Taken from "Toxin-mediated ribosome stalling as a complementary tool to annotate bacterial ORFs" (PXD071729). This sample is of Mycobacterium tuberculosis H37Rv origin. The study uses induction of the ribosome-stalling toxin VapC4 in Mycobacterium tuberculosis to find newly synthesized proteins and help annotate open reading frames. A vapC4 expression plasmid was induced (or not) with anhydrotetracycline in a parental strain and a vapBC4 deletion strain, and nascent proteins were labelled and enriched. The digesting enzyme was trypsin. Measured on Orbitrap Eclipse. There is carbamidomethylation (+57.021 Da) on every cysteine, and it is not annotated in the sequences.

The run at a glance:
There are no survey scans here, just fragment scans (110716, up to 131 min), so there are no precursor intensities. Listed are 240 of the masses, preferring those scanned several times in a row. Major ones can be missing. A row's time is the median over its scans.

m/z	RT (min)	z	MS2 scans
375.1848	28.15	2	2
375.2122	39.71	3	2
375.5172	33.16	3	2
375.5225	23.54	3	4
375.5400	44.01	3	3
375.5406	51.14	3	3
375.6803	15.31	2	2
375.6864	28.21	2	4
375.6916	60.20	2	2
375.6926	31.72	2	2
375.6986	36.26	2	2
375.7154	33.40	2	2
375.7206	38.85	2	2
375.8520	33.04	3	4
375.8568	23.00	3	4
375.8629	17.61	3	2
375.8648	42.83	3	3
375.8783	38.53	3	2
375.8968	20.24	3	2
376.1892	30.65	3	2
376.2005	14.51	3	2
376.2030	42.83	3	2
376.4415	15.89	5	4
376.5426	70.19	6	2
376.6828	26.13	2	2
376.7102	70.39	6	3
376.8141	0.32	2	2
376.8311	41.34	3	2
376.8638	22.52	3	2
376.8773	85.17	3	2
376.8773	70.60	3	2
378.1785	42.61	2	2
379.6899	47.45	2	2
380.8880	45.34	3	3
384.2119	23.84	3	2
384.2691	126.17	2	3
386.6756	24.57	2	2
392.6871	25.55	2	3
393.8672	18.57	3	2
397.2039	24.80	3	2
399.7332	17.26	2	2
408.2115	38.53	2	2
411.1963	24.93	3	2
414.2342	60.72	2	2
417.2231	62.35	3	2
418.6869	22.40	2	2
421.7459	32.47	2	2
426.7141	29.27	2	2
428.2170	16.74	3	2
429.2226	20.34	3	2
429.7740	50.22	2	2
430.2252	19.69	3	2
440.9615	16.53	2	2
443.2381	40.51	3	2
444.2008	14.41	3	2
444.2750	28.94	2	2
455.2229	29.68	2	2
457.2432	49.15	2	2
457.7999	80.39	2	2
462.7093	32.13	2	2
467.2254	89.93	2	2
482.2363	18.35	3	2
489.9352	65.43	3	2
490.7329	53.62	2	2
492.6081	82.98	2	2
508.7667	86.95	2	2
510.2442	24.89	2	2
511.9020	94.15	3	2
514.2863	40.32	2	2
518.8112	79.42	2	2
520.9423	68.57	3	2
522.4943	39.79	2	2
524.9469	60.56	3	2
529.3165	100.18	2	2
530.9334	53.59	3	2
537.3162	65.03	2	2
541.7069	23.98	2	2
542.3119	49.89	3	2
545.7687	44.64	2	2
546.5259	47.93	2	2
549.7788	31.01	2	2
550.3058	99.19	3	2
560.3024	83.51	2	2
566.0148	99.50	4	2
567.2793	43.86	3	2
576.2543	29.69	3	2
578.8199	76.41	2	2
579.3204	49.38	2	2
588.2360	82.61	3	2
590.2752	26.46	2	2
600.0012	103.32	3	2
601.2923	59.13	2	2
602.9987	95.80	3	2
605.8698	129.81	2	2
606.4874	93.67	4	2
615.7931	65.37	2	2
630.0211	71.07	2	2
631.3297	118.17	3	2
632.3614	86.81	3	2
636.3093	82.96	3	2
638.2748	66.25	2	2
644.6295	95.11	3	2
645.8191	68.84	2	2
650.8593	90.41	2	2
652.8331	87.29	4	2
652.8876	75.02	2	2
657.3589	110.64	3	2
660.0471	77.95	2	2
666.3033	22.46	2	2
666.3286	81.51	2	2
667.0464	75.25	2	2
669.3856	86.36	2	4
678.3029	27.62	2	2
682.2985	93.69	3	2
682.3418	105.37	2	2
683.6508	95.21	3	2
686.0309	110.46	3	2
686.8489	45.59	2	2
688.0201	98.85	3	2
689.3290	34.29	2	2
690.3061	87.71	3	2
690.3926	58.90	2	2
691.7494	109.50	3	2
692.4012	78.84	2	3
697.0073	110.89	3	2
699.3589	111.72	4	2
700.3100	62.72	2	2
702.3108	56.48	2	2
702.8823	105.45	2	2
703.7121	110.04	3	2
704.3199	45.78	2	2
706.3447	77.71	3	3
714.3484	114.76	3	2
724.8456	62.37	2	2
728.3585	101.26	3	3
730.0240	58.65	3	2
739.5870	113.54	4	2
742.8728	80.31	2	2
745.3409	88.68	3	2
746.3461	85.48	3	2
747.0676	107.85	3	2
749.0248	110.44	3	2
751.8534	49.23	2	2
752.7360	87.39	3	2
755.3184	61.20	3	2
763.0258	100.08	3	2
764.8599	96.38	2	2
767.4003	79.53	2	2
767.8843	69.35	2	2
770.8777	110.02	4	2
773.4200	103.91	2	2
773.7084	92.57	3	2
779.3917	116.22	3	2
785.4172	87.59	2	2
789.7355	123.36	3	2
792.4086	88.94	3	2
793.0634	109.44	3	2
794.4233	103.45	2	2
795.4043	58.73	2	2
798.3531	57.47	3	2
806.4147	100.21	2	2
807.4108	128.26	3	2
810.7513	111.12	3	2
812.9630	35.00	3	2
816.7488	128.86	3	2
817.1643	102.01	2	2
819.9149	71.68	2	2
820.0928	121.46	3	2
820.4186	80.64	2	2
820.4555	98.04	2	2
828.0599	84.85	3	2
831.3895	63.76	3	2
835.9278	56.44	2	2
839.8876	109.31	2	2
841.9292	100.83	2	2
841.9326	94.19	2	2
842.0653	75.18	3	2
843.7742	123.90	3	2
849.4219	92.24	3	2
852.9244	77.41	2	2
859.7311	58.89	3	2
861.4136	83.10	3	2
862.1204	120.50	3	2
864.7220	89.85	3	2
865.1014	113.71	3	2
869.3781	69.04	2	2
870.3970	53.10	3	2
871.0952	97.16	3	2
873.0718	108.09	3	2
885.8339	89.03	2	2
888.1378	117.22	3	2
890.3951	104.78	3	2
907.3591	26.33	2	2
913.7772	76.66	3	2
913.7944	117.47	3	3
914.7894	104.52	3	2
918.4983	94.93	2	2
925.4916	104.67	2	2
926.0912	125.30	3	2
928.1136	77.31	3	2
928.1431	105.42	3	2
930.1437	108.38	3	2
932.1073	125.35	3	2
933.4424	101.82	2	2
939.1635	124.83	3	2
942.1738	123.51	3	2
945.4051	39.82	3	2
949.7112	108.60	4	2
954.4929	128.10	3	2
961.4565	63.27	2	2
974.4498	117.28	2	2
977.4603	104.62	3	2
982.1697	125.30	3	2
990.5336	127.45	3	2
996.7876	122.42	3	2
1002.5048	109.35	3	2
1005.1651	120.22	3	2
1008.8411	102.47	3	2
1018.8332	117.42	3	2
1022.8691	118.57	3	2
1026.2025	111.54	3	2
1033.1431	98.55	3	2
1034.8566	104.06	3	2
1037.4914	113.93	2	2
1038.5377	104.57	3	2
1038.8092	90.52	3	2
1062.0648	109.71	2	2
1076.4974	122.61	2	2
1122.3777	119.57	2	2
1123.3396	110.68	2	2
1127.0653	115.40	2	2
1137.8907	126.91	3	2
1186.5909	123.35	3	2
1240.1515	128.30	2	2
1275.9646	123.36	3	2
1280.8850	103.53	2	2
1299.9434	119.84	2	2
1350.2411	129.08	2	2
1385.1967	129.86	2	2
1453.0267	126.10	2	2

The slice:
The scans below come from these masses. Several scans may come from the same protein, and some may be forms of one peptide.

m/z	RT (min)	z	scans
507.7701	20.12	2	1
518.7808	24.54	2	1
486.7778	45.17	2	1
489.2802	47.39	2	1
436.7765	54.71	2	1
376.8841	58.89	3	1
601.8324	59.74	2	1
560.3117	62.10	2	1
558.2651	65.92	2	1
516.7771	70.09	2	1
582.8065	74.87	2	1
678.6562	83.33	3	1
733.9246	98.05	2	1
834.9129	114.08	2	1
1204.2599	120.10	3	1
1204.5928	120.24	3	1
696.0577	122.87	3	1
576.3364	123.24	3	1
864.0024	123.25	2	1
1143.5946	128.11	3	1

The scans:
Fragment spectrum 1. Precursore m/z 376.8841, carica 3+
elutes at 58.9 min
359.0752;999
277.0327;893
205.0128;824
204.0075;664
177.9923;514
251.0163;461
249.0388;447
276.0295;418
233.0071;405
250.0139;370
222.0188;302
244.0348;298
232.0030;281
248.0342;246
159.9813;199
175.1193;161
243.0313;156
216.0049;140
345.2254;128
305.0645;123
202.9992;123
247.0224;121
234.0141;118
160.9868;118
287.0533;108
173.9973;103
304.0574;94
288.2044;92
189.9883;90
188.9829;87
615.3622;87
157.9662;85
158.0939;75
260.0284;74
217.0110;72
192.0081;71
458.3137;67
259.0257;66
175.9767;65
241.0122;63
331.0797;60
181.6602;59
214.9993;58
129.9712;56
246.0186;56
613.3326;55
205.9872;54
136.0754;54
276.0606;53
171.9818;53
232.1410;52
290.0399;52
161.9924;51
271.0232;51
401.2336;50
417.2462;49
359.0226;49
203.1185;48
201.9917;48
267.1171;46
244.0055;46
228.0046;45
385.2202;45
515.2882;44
Marked peaks: 158.0939 y1-17, 175.1193 y1, 288.2044 y2, 401.2336 y6^2, 417.2462 y3, 515.2882 y8^2
Proposed peptide: VLDRIDELR [probable, 90%]
From: Nucleoid-associated protein EspR (espR, P9WJB7)

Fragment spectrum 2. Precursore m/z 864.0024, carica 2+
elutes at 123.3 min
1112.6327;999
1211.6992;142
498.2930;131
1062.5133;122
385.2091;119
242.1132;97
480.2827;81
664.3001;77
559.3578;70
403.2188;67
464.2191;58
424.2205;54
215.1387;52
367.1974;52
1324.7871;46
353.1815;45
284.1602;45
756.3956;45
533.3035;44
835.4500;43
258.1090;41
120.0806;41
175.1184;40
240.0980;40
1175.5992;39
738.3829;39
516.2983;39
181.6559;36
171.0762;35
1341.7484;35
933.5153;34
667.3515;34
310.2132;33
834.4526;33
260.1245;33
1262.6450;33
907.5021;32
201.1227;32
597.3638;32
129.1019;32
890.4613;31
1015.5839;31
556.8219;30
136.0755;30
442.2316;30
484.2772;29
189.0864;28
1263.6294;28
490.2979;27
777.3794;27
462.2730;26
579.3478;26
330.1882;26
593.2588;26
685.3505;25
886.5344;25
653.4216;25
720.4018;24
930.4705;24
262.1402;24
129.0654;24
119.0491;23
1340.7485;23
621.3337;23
Marked peaks: 171.0762 b2-18, 175.1184 y1, 189.0864 b2, 201.1227 internal VT, 215.1387 internal TL, 284.1602 b3-18, 310.2132 internal LVP, 385.2091 b4-18, 403.2188 b4, 498.2930 b5-18, 516.2983 b5, 556.8219 y10^2, 559.3578 y5, 597.3638 b6-18, 886.5344 y8, 1015.5839 y9, 1112.6327 y10, 1211.6992 y11, 1324.7871 y12
Proposed peptide: STLTLVPEIVDLVTAR [confident, 99%]
From: Nitronate monooxygenase (Rv0021c, P71591)
Probably mixed in: EQIAATAAISAGDQSIGDLIAEAMDK (3+, m/z 863.76): 258.1090 b2, 262.1402 y2, 442.2316 b4, 464.2191 y4, 593.2588 y5, 664.3001 y6, 685.3505 b7, 777.3794 y7, 890.4613 y8, 1062.5133 y10, 1175.5992 y11

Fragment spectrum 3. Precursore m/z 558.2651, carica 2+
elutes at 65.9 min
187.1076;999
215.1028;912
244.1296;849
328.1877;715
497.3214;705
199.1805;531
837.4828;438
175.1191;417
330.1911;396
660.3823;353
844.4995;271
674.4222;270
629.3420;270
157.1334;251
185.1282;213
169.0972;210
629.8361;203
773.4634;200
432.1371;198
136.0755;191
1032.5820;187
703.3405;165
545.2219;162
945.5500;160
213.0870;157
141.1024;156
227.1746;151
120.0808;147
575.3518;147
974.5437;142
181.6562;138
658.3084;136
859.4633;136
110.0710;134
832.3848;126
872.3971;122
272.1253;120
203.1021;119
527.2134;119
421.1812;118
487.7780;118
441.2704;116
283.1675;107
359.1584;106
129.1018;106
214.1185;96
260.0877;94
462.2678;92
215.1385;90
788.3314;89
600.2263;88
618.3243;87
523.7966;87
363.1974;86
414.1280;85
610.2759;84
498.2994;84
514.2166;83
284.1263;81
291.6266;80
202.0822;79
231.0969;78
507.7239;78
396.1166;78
Marked peaks: 187.1076 a2, 202.0822 internal GSG, 215.1028 b2, 244.1296 y3, 260.0877 internal SGD, 284.1263 internal DPA, 328.1877 b3, 359.1584 y4, 441.2704 b4, 498.2994 b5, 600.2263 y7-18, 788.3314 y9, 872.3971 b9
Proposed peptide: DVLLGSGDDPAG [confident, 99%]
From: Conserved protein (Rv2134c, O06241)
Probably mixed in: LATEPDAHYVLVSTR (3+, m/z 557.96): 175.1191 y1, 185.1282 b2, 363.1974 y3, 462.2678 y4, 575.3518 y5, 674.4222 y6, 837.4828 y7, 974.5437 y8

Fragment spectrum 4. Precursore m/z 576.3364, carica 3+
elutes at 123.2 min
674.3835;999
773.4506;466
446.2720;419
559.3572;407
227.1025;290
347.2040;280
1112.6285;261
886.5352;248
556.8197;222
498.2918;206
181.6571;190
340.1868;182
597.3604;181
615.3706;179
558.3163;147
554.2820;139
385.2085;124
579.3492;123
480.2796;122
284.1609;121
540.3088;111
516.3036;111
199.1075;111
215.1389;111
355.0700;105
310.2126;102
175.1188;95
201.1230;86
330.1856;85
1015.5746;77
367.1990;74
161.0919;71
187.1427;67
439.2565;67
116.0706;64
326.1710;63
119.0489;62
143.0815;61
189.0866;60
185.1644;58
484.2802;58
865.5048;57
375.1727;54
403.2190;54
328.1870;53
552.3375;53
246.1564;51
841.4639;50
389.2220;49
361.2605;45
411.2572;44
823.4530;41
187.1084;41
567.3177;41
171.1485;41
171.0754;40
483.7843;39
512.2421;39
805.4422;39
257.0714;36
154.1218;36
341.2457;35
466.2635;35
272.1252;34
The same neutral mass as scan 2, at another charge and at about the same time. Recurring here: scan 2's b4, b5, y1, y5, y8, y9, y10 and y10^2.
Marked peaks: 161.0919 a2, 171.0754 b2-18, 175.1188 y1, 187.1427 internal TL-28, 189.0866 b2, 199.1075 internal PE-28, 201.1230 internal VT, 215.1389 internal TL, 227.1025 internal PE, 246.1564 y2, 284.1609 b3-18, 310.2126 internal LVP, 326.1710 internal VPE, 328.1870 internal IVD, 340.1868 internal PEI, 347.2040 y3, 385.2085 b4-18, 403.2190 b4, 411.2572 internal TLVP, 439.2565 internal LVPE, 446.2720 y4, 498.2918 b5-18, 516.3036 b5, 554.2820 internal PEIVD, 556.8197 y10^2, 559.3572 y5, 597.3604 b6-18, 615.3706 b6, 674.3835 y6, 773.4506 y7, 823.4530 b8-18, 841.4639 b8, 886.5352 y8, 1015.5746 y9, 1112.6285 y10
Proposed peptide: STLTLVPEIVDLVTAR [confident, 99%]
From: Nitronate monooxygenase (Rv0021c, P71591)

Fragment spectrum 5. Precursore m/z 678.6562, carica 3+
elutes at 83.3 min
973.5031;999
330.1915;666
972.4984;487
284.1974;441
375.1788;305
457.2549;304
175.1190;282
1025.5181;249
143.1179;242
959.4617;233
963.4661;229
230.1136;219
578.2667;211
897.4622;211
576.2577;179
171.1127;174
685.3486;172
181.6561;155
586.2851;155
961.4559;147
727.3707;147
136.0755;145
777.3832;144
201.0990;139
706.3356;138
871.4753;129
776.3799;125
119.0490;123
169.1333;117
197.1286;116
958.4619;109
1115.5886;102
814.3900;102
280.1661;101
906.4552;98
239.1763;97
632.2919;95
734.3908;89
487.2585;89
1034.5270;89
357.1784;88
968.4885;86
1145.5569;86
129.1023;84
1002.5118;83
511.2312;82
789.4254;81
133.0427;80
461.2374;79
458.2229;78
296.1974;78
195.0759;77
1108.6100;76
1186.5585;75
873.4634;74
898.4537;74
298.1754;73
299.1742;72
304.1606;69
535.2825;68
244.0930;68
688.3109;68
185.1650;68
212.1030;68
Marked peaks: no ion series assigned
Proposed peptide: unassigned

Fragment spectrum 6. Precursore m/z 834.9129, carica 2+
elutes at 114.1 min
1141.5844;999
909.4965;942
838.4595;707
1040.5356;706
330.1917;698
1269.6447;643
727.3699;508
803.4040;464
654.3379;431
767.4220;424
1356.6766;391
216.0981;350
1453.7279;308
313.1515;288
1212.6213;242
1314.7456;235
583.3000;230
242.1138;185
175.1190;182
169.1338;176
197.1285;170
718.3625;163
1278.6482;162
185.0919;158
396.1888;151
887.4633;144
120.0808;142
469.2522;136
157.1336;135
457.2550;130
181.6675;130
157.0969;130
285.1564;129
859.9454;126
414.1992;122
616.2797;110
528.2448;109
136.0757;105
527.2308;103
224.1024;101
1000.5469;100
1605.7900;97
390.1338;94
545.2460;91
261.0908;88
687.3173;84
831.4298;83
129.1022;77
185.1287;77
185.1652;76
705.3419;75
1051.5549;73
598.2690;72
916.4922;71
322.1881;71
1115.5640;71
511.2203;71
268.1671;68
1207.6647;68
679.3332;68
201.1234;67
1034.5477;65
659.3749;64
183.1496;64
Marked peaks: 120.0808 imm F, 157.0969 internal PS-28, 157.1336 internal AL-28, 175.1190 y1, 185.0919 internal PS, 185.1287 internal AL, 216.0981 b2, 224.1024 internal PSG-18, 242.1138 internal PSG, 285.1564 a3, 313.1515 b3, 322.1881 y2, 414.1992 internal PSGAT, 469.2522 y3, 511.2203 b6-17, 528.2448 b6, 583.3000 y4, 654.3379 y5, 718.3625 y14-18^2, 727.3699 y14^2, 767.4220 y6, 838.4595 y7, 909.4965 y8, 1040.5356 y9, 1141.5844 y10, 1212.6213 y11, 1269.6447 y12, 1356.6766 y13, 1453.7279 y14
Proposed peptide: TNPSGATMAALANFFR [confident, 99%]
From: Nucleoid-associated protein EspR (espR, P9WJB7)

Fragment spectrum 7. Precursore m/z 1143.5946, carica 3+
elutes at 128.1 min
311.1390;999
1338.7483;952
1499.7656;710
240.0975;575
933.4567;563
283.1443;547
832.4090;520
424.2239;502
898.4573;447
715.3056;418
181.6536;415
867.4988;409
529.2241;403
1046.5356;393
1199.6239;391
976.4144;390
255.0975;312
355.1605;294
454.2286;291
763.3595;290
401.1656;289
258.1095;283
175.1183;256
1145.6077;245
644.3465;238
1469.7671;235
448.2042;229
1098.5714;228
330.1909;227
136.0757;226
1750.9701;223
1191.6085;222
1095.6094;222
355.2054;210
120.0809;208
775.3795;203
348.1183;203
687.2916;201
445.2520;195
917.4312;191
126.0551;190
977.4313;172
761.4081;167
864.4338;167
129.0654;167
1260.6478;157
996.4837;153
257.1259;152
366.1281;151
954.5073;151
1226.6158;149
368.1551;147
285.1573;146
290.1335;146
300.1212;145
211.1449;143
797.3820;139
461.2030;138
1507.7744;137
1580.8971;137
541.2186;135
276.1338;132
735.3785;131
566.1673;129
Marked peaks: 136.0757 imm Y, 175.1183 y1, 257.1259 internal AGQ, 258.1095 internal AAD, 285.1573 internal ANV, 348.1183 b3-18, 355.1605 internal PAAD, 366.1281 b3, 445.2520 y4, 454.2286 internal PAADV, 461.2030 b4-18, 644.3465 y6, 763.3595 b7, 775.3795 y7, 832.4090 y8, 917.4312 b9-18, 933.4567 y9, 1046.5356 y10, 1145.6077 y11, 1260.6478 y12, 1499.7656 y15
Proposed peptide: DYSIANVTAGQAAGLVNAVLPAADVITGMAQQAAR isolated at M+1 [probable, 90%]
From: Nitronate monooxygenase (Rv0021c, P71591)

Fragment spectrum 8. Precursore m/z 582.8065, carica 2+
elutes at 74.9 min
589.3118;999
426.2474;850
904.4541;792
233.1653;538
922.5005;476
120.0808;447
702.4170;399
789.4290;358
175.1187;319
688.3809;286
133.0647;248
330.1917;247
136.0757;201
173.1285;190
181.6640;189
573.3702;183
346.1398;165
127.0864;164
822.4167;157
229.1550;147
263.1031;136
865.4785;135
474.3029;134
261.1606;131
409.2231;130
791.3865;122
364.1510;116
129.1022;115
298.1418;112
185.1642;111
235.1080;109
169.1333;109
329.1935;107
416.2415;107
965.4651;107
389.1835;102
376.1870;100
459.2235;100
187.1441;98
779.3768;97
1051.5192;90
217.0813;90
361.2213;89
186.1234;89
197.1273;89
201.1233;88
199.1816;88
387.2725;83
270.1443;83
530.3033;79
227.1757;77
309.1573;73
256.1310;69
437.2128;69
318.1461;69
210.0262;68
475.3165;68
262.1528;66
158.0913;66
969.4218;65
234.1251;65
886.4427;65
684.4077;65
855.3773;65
Marked peaks: 120.0808 imm F, 136.0757 imm Y, 158.0913 y1-17, 173.1285 internal TV-28, 175.1187 y1, 201.1233 internal TV, 217.0813 internal DT, 233.1653 a2, 235.1080 internal FD-28, 261.1606 b2, 263.1031 internal FD, 329.1935 y3, 346.1398 internal FDT-18, 364.1510 internal FDT, 376.1870 b3, 409.2231 y4-17, 426.2474 y4, 459.2235 b4-18, 589.3118 y5, 688.3809 y6, 789.4290 y7, 886.4427 y8-18, 904.4541 y8, 1051.5192 y9
Proposed peptide: LFDTVYPPGR [confident, 99%]
From: Nucleoid-associated protein EspR (espR, P9WJB7)
Probably mixed in: AGLGYEVIVSR (2+, m/z 582.32): 262.1528 y2, 361.2213 y3, 474.3029 y4, 573.3702 y5, 702.4170 y6, 865.4785 y7, 922.5005 y8

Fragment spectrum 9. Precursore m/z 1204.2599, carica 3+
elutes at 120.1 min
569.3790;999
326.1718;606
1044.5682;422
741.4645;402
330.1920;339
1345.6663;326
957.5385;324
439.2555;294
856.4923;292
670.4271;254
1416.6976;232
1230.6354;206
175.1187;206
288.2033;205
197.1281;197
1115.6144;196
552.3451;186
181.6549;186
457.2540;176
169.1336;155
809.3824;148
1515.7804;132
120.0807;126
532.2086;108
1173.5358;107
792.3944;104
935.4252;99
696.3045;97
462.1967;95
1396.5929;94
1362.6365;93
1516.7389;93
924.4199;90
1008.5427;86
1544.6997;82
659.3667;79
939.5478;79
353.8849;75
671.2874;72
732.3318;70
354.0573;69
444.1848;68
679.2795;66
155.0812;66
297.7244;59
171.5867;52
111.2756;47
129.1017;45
Marked peaks: 120.0807 imm F, 169.1336 internal PV-28, 175.1187 y1, 197.1281 internal PV, 288.2033 y2, 326.1718 internal PVE, 439.2555 internal PVEI, 444.1848 b4-18, 462.1967 b4, 532.2086 b5-17, 552.3451 y5-17, 569.3790 y5, 670.4271 y6, 679.2795 b6-17, 696.3045 b6, 741.4645 y7, 809.3824 b7, 856.4923 y8, 924.4199 b8, 957.5385 y9, 1044.5682 y10, 1115.6144 y11, 1230.6354 y12, 1345.6663 y13, 1396.5929 b12, 1416.6976 y14, 1515.7804 y15
Proposed peptide: QAFDSFLDQQTDFPVEIIVADDASTDATPAIIR isolated at M+1 [confident, 99%]
From: Probable sugar transferase (Rv1516c, P71795)

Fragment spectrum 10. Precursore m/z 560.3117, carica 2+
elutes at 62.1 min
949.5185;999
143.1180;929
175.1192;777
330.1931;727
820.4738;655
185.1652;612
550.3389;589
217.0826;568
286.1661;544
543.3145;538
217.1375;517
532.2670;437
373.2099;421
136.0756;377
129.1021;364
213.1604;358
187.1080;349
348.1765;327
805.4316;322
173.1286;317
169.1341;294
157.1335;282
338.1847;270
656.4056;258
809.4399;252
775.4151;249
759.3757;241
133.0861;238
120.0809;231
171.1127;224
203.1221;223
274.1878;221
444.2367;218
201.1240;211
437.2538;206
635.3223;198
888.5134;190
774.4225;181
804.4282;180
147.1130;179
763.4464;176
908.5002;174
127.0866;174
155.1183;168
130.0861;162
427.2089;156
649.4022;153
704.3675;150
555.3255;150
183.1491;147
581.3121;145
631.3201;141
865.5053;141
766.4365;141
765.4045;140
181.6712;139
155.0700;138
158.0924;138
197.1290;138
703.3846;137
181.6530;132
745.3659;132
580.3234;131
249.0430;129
Marked peaks: 136.0756 imm Y, 143.1180 a2, 158.0924 y1-17, 171.1127 b2, 175.1192 y1, 338.1847 y2, 437.2538 y3, 550.3389 y4, 649.4022 y5, 763.4464 y6, 820.4738 y7, 949.5185 y8
Proposed peptide: AVEGNVLVYR [confident, 99%]
From: Conserved hypothetical membrane protein (Rv1565c, O06625)

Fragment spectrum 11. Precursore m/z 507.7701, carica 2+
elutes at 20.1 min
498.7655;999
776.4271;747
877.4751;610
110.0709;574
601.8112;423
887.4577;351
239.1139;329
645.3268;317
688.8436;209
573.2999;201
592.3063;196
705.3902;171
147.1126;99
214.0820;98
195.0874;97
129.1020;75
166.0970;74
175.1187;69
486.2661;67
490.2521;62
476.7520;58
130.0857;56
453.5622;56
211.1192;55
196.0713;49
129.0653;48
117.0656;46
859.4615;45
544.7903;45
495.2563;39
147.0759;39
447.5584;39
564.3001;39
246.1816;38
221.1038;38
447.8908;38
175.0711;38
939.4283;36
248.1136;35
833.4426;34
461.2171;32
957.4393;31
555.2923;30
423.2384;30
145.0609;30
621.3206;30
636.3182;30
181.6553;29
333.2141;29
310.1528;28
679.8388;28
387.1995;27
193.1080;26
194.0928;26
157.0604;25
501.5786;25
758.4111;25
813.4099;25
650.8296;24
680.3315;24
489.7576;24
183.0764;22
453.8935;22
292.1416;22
Marked peaks: 110.0709 imm H, 175.1187 y1, 211.1192 a2, 221.1038 b2-18, 239.1139 b2, 292.1416 b3-18, 310.1528 b3, 387.1995 y3-17, 423.2384 b4, 498.7655 prec-18^2, 592.3063 y5, 705.3902 y6, 758.4111 y7-18, 776.4271 y7, 859.4615 y8-18, 877.4751 y8
Proposed peptide: HTAISTTQR [confident, 99%]
From: Large ribosomal subunit protein uL24 (rplX, P9WHB7)

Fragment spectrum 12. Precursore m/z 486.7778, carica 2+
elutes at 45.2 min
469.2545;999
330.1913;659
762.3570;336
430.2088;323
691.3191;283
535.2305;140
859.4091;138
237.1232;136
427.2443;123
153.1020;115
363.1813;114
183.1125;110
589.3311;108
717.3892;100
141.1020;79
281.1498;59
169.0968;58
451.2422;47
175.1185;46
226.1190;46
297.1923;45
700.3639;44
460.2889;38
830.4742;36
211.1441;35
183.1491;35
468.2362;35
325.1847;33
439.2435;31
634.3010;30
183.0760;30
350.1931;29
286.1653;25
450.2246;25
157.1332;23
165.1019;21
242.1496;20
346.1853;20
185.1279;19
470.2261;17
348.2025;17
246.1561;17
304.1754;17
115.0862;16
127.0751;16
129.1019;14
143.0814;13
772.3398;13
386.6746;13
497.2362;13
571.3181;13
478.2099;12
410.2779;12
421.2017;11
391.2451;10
Marked peaks: 115.0862 a2, 143.0814 b2, 175.1185 y1, 246.1561 y2, 286.1653 y5-18^2, 350.1931 y6-18^2, 460.2889 y4, 571.3181 y5-18, 589.3311 y5, 700.3639 y6-17, 717.3892 y6, 830.4742 y7
Proposed peptide: AALQETIAR [probable, 90%]
From: Probable sugar transferase (Rv1516c, P71795)
Probably mixed in: IPAGVGDGMR (2+, m/z 486.75): 211.1441 b2, 363.1813 y3, 478.2099 y4, 535.2305 y5, 634.3010 y6, 691.3191 y7, 762.3570 y8, 859.4091 y9

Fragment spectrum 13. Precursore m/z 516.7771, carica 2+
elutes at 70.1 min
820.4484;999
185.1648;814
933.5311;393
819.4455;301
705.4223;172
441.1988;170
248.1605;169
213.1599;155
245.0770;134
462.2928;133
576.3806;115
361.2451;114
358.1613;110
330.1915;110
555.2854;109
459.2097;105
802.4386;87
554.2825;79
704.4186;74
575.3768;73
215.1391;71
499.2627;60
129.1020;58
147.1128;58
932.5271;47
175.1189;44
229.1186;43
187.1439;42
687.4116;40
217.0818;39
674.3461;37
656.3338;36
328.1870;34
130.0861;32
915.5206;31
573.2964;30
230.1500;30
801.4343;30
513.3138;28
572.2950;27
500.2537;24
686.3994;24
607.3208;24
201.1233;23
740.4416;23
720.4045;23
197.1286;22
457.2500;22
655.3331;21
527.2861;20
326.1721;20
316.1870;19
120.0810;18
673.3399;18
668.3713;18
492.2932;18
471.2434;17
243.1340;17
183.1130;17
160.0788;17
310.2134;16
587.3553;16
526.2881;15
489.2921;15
Marked peaks: 120.0810 imm F, 175.1189 y1, 492.2932 y4, 607.3208 y5, 720.4045 y6
Proposed peptide: NPTLDFVAR [probable, 90%]
From: Conserved hypothetical membrane protein (Rv1565c, O06625)
Probably mixed in: VLDELTLTK (2+, m/z 516.30): 147.1128 y1, 213.1599 b2, 248.1605 y2, 328.1870 b3, 361.2451 y3, 462.2928 y4, 575.3768 y5, 704.4186 y6, 819.4455 y7, 932.5271 y8

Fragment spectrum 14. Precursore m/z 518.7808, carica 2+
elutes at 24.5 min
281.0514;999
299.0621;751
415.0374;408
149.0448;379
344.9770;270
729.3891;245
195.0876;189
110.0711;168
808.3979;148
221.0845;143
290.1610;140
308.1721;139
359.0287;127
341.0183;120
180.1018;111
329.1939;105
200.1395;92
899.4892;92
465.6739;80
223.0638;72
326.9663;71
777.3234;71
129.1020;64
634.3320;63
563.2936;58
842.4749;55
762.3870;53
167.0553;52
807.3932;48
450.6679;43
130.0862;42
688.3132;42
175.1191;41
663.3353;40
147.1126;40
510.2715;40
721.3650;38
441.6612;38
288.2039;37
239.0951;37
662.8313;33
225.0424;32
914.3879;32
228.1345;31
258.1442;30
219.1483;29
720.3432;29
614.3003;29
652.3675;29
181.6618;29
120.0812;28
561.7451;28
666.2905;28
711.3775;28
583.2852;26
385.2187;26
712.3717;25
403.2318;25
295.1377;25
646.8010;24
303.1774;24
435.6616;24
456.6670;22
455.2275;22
Marked peaks: 110.0711 imm H, 129.1020 y1-18, 130.0862 y1-17, 147.1126 y1, 195.0876 b2, 258.1442 y2-17, 290.1610 b3-18, 308.1721 b3, 385.2187 y3-18, 403.2318 y3, 455.2275 internal PSAAQ, 510.2715 prec-17^2, 563.2936 b6, 583.2852 internal PSAAQQ, 634.3320 b7, 711.3775 y7-18, 729.3891 y7, 762.3870 b8, 842.4749 y8, 899.4892 y9
Proposed peptide: HGLPSAAQQK [confident, 99%]
From: Nucleoid-associated protein EspR (espR, P9WJB7)

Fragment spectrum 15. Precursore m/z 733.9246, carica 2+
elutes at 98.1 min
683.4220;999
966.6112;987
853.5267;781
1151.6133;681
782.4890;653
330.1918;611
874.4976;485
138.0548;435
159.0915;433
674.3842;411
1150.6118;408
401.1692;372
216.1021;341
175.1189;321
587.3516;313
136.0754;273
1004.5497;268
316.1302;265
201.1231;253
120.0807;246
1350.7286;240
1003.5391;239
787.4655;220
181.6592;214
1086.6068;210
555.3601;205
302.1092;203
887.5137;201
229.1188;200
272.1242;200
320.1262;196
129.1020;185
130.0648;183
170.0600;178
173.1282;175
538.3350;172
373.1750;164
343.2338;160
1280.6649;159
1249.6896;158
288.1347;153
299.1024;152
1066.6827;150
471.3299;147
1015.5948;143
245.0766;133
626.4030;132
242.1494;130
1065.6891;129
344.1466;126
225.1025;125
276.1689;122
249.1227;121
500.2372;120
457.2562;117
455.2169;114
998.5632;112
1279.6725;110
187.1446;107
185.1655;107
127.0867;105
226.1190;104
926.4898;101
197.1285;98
Marked peaks: no ion series assigned
Proposed peptide: no confident match
Seems to contain ions of: VGDEVLAVGAPLGLR (2+, m/z 733.42): 175.1189 y1, 272.1242 b3, 401.1692 b4, 500.2372 b5, 555.3601 y5, 626.4030 y6, 683.4220 y7, 782.4890 y8, 853.5267 y9, 966.6112 y10

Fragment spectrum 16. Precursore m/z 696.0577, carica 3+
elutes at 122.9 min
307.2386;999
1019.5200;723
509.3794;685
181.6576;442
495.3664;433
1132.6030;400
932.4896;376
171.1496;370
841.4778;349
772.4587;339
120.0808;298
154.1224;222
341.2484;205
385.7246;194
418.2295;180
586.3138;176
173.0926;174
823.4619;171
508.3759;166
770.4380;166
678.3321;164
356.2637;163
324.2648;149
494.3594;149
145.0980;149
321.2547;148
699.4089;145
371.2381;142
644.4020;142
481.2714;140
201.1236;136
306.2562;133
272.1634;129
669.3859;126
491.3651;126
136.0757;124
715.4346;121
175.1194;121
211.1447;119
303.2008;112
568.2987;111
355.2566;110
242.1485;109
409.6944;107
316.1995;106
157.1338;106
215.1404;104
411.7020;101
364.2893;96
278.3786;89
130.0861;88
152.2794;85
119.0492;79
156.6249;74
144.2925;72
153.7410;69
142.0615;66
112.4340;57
Marked peaks: 130.0861 y1-17, 145.0980 a2, 173.0926 b2, 242.1485 internal AVA, 272.1634 b3, 303.2008 y3, 418.2295 y4, 586.3138 b7, 644.4020 y6, 699.4089 b8, 715.4346 y7, 770.4380 b9, 772.4587 y8, 823.4619 b10-18, 841.4778 b10, 932.4896 y9, 1019.5200 y10, 1132.6030 y11
Proposed peptide: TAVATAALAAILSCGALIDGVK [confident, 99%]
From: Conserved hypothetical membrane protein (Rv1565c, O06625)

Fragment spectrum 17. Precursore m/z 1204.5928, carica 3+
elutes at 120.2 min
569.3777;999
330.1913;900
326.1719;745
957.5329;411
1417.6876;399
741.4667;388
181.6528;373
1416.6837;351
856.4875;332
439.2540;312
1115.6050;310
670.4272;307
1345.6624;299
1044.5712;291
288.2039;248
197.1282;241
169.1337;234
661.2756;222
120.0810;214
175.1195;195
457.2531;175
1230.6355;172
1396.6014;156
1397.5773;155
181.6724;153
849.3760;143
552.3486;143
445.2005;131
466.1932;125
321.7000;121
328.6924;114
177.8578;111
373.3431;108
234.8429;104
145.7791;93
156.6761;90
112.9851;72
Marked peaks: 120.0810 imm F, 169.1337 internal PV-28, 175.1195 y1, 197.1282 internal PV, 288.2039 y2, 326.1719 internal PVE, 439.2540 internal PVEI, 552.3486 y5-17, 569.3777 y5, 670.4272 y6, 741.4667 y7, 856.4875 y8, 957.5329 y9, 1044.5712 y10, 1115.6050 y11, 1230.6355 y12, 1345.6624 y13, 1396.6014 b12
Proposed peptide: QAFDSFLDQQTDFPVEIIVADDASTDATPAIIR isolated at M+2 [probable, 90%]
From: Probable sugar transferase (Rv1516c, P71795)

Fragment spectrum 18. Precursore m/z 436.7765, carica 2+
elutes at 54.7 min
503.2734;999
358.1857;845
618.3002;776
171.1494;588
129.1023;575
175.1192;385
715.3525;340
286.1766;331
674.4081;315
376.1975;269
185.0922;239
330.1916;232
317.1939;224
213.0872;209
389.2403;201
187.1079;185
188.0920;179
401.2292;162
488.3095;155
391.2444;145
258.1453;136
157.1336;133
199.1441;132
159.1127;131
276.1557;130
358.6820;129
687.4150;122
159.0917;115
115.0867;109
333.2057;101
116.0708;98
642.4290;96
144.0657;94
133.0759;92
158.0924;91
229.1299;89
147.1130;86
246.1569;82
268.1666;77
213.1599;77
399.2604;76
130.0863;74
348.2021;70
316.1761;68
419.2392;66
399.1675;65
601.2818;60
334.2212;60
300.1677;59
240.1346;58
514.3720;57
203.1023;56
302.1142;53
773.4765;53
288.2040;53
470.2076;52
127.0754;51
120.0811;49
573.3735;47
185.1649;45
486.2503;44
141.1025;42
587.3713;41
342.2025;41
Marked peaks: 129.1023 y1-18, 130.0863 y1-17, 147.1130 y1, 171.1494 a2, 199.1441 b2, 258.1453 y2-18, 268.1666 b3-18, 276.1557 y2, 286.1766 b3, 342.2025 internal VLE, 389.2403 y3, 399.2604 internal SVVL, 488.3095 y4, 587.3713 y5, 674.4081 y6, 773.4765 y7
Proposed peptide: VVSVVLEK [confident, 99%]
From: Conserved protein (Rv2134c, O06241)
Probably mixed in: GVPDWAAR (2+, m/z 436.22): 175.1192 y1, 246.1569 y2, 317.1939 y3, 503.2734 y4, 618.3002 y5, 715.3525 y6

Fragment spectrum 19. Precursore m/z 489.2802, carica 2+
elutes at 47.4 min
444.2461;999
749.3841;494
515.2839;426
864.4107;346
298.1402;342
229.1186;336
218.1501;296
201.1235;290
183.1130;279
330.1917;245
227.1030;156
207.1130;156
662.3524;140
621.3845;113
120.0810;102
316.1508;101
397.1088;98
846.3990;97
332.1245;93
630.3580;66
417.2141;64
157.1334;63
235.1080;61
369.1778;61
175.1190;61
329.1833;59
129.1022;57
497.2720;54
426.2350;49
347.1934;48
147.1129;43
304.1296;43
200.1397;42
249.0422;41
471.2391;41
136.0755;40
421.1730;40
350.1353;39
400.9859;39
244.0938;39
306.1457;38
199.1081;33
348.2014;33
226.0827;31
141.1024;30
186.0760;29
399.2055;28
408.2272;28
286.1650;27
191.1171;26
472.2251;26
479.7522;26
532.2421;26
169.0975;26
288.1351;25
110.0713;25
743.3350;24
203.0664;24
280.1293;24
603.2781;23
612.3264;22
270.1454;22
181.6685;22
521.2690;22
Marked peaks: 110.0713 imm H, 175.1190 y1, 226.0827 b2-18, 244.0938 b2, 329.1833 a3, 621.3845 y5
Proposed peptide: ENLPVIHR [probable, 90%]
From: Bifunctional apolipoprotein N-acyltransferase/polyprenol monophosphomannose synthase (ppm1, O53493)
Probably mixed in: LDSFAPEAK (2+, m/z 489.25): 147.1129 y1, 218.1501 y2, 229.1186 b2, 316.1508 b3, 347.1934 y3, 444.2461 y4, 515.2839 y5, 662.3524 y6, 749.3841 y7, 864.4107 y8

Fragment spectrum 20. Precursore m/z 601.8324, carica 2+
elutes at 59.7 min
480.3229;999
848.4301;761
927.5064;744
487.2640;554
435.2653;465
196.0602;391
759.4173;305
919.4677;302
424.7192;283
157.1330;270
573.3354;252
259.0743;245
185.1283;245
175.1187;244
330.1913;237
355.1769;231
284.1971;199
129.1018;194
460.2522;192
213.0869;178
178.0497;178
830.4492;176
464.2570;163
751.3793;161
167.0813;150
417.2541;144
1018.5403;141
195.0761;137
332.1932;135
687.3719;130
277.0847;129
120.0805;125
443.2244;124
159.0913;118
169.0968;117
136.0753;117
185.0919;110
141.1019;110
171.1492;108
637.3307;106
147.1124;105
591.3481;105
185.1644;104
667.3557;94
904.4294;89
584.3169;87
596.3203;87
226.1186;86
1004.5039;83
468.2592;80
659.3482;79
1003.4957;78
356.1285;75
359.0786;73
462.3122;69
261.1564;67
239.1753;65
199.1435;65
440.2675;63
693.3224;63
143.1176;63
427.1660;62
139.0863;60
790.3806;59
Marked peaks: 157.1330 a2, 175.1187 y1, 185.1283 b2, 284.1971 b3, 424.7192 y7^2, 573.3354 y5-18, 591.3481 y5, 751.3793 y6, 848.4301 y7, 919.4677 y8, 1018.5403 y9
Proposed peptide: ALVAPCTTTIR [confident, 99%]
From: Probable endoribonuclease MazF5 (mazF5, P95272)
Probably mixed in: EM(+15.99)PAWLQANK (2+, m/z 602.30): 147.1124 y1, 261.1564 y2, 277.0847 b2, 332.1932 y3, 460.2522 y4, 759.4173 y6, 830.4492 y7, 927.5064 y8

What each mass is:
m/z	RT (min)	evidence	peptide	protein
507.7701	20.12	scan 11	HTAISTTQR	rplX
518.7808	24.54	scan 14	HGLPSAAQQK	espR
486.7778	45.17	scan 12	AALQETIAR	Probable sugar transferase (P71795)
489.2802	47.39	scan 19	ENLPVIHR	ppm1
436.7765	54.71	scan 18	VVSVVLEK	Conserved protein (O06241)
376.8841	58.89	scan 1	VLDRIDELR	espR
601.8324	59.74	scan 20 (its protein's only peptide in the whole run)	ALVAPCTTTIR	mazF5 (rests on one peptide)
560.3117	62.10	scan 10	AVEGNVLVYR	Conserved hypothetical membrane protein (O06625)
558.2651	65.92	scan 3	DVLLGSGDDPAG	Conserved protein (O06241)
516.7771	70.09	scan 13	NPTLDFVAR	Conserved hypothetical membrane protein (O06625)
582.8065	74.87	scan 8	LFDTVYPPGR	espR
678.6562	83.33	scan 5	unknown	-
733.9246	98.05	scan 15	unknown	-
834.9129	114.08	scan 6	TNPSGATMAALANFFR	espR
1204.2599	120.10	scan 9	QAFDSFLDQQTDFPVEIIVADDASTDATPAIIR isolated at M+1	Probable sugar transferase (P71795)
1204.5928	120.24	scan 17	QAFDSFLDQQTDFPVEIIVADDASTDATPAIIR isolated at M+2	Probable sugar transferase (P71795)
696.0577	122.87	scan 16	TAVATAALAAILSCGALIDGVK	Conserved hypothetical membrane protein (O06625)
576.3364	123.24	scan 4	STLTLVPEIVDLVTAR	Nitronate monooxygenase (P71591)
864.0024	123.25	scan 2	STLTLVPEIVDLVTAR	Nitronate monooxygenase (P71591)
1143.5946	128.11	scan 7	DYSIANVTAGQAAGLVNAVLPAADVITGMAQQAAR isolated at M+1	Nitronate monooxygenase (P71591)

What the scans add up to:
- Scans 1, 6, 8 and 14: 4 peptides of Nucleoid-associated protein EspR (espR, P9WJB7). These scans cover residues 12-21, 54-69 and 107-125 of its 132 residues.
- Scans 2, 4 and 7: 2 peptides of Nitronate monooxygenase (Rv0021c, P71591). These scans cover residues 150-165 and 280-314 of its 322 residues.
- Scans 3 and 18: 2 peptides of Conserved protein (Rv2134c, O06241). These scans cover residues 37-44 and 184-195 of its 195 residues.
- Scans 9, 12 and 17: 2 peptides of Probable sugar transferase (Rv1516c, P71795). These scans cover residues 24-56 and 277-285 of its 336 residues.
- Scans 10, 13 and 16: 3 peptides of Conserved hypothetical membrane protein (Rv1565c, O06625). These scans cover residues 260-281, 663-671 and 692-701 of its 729 residues.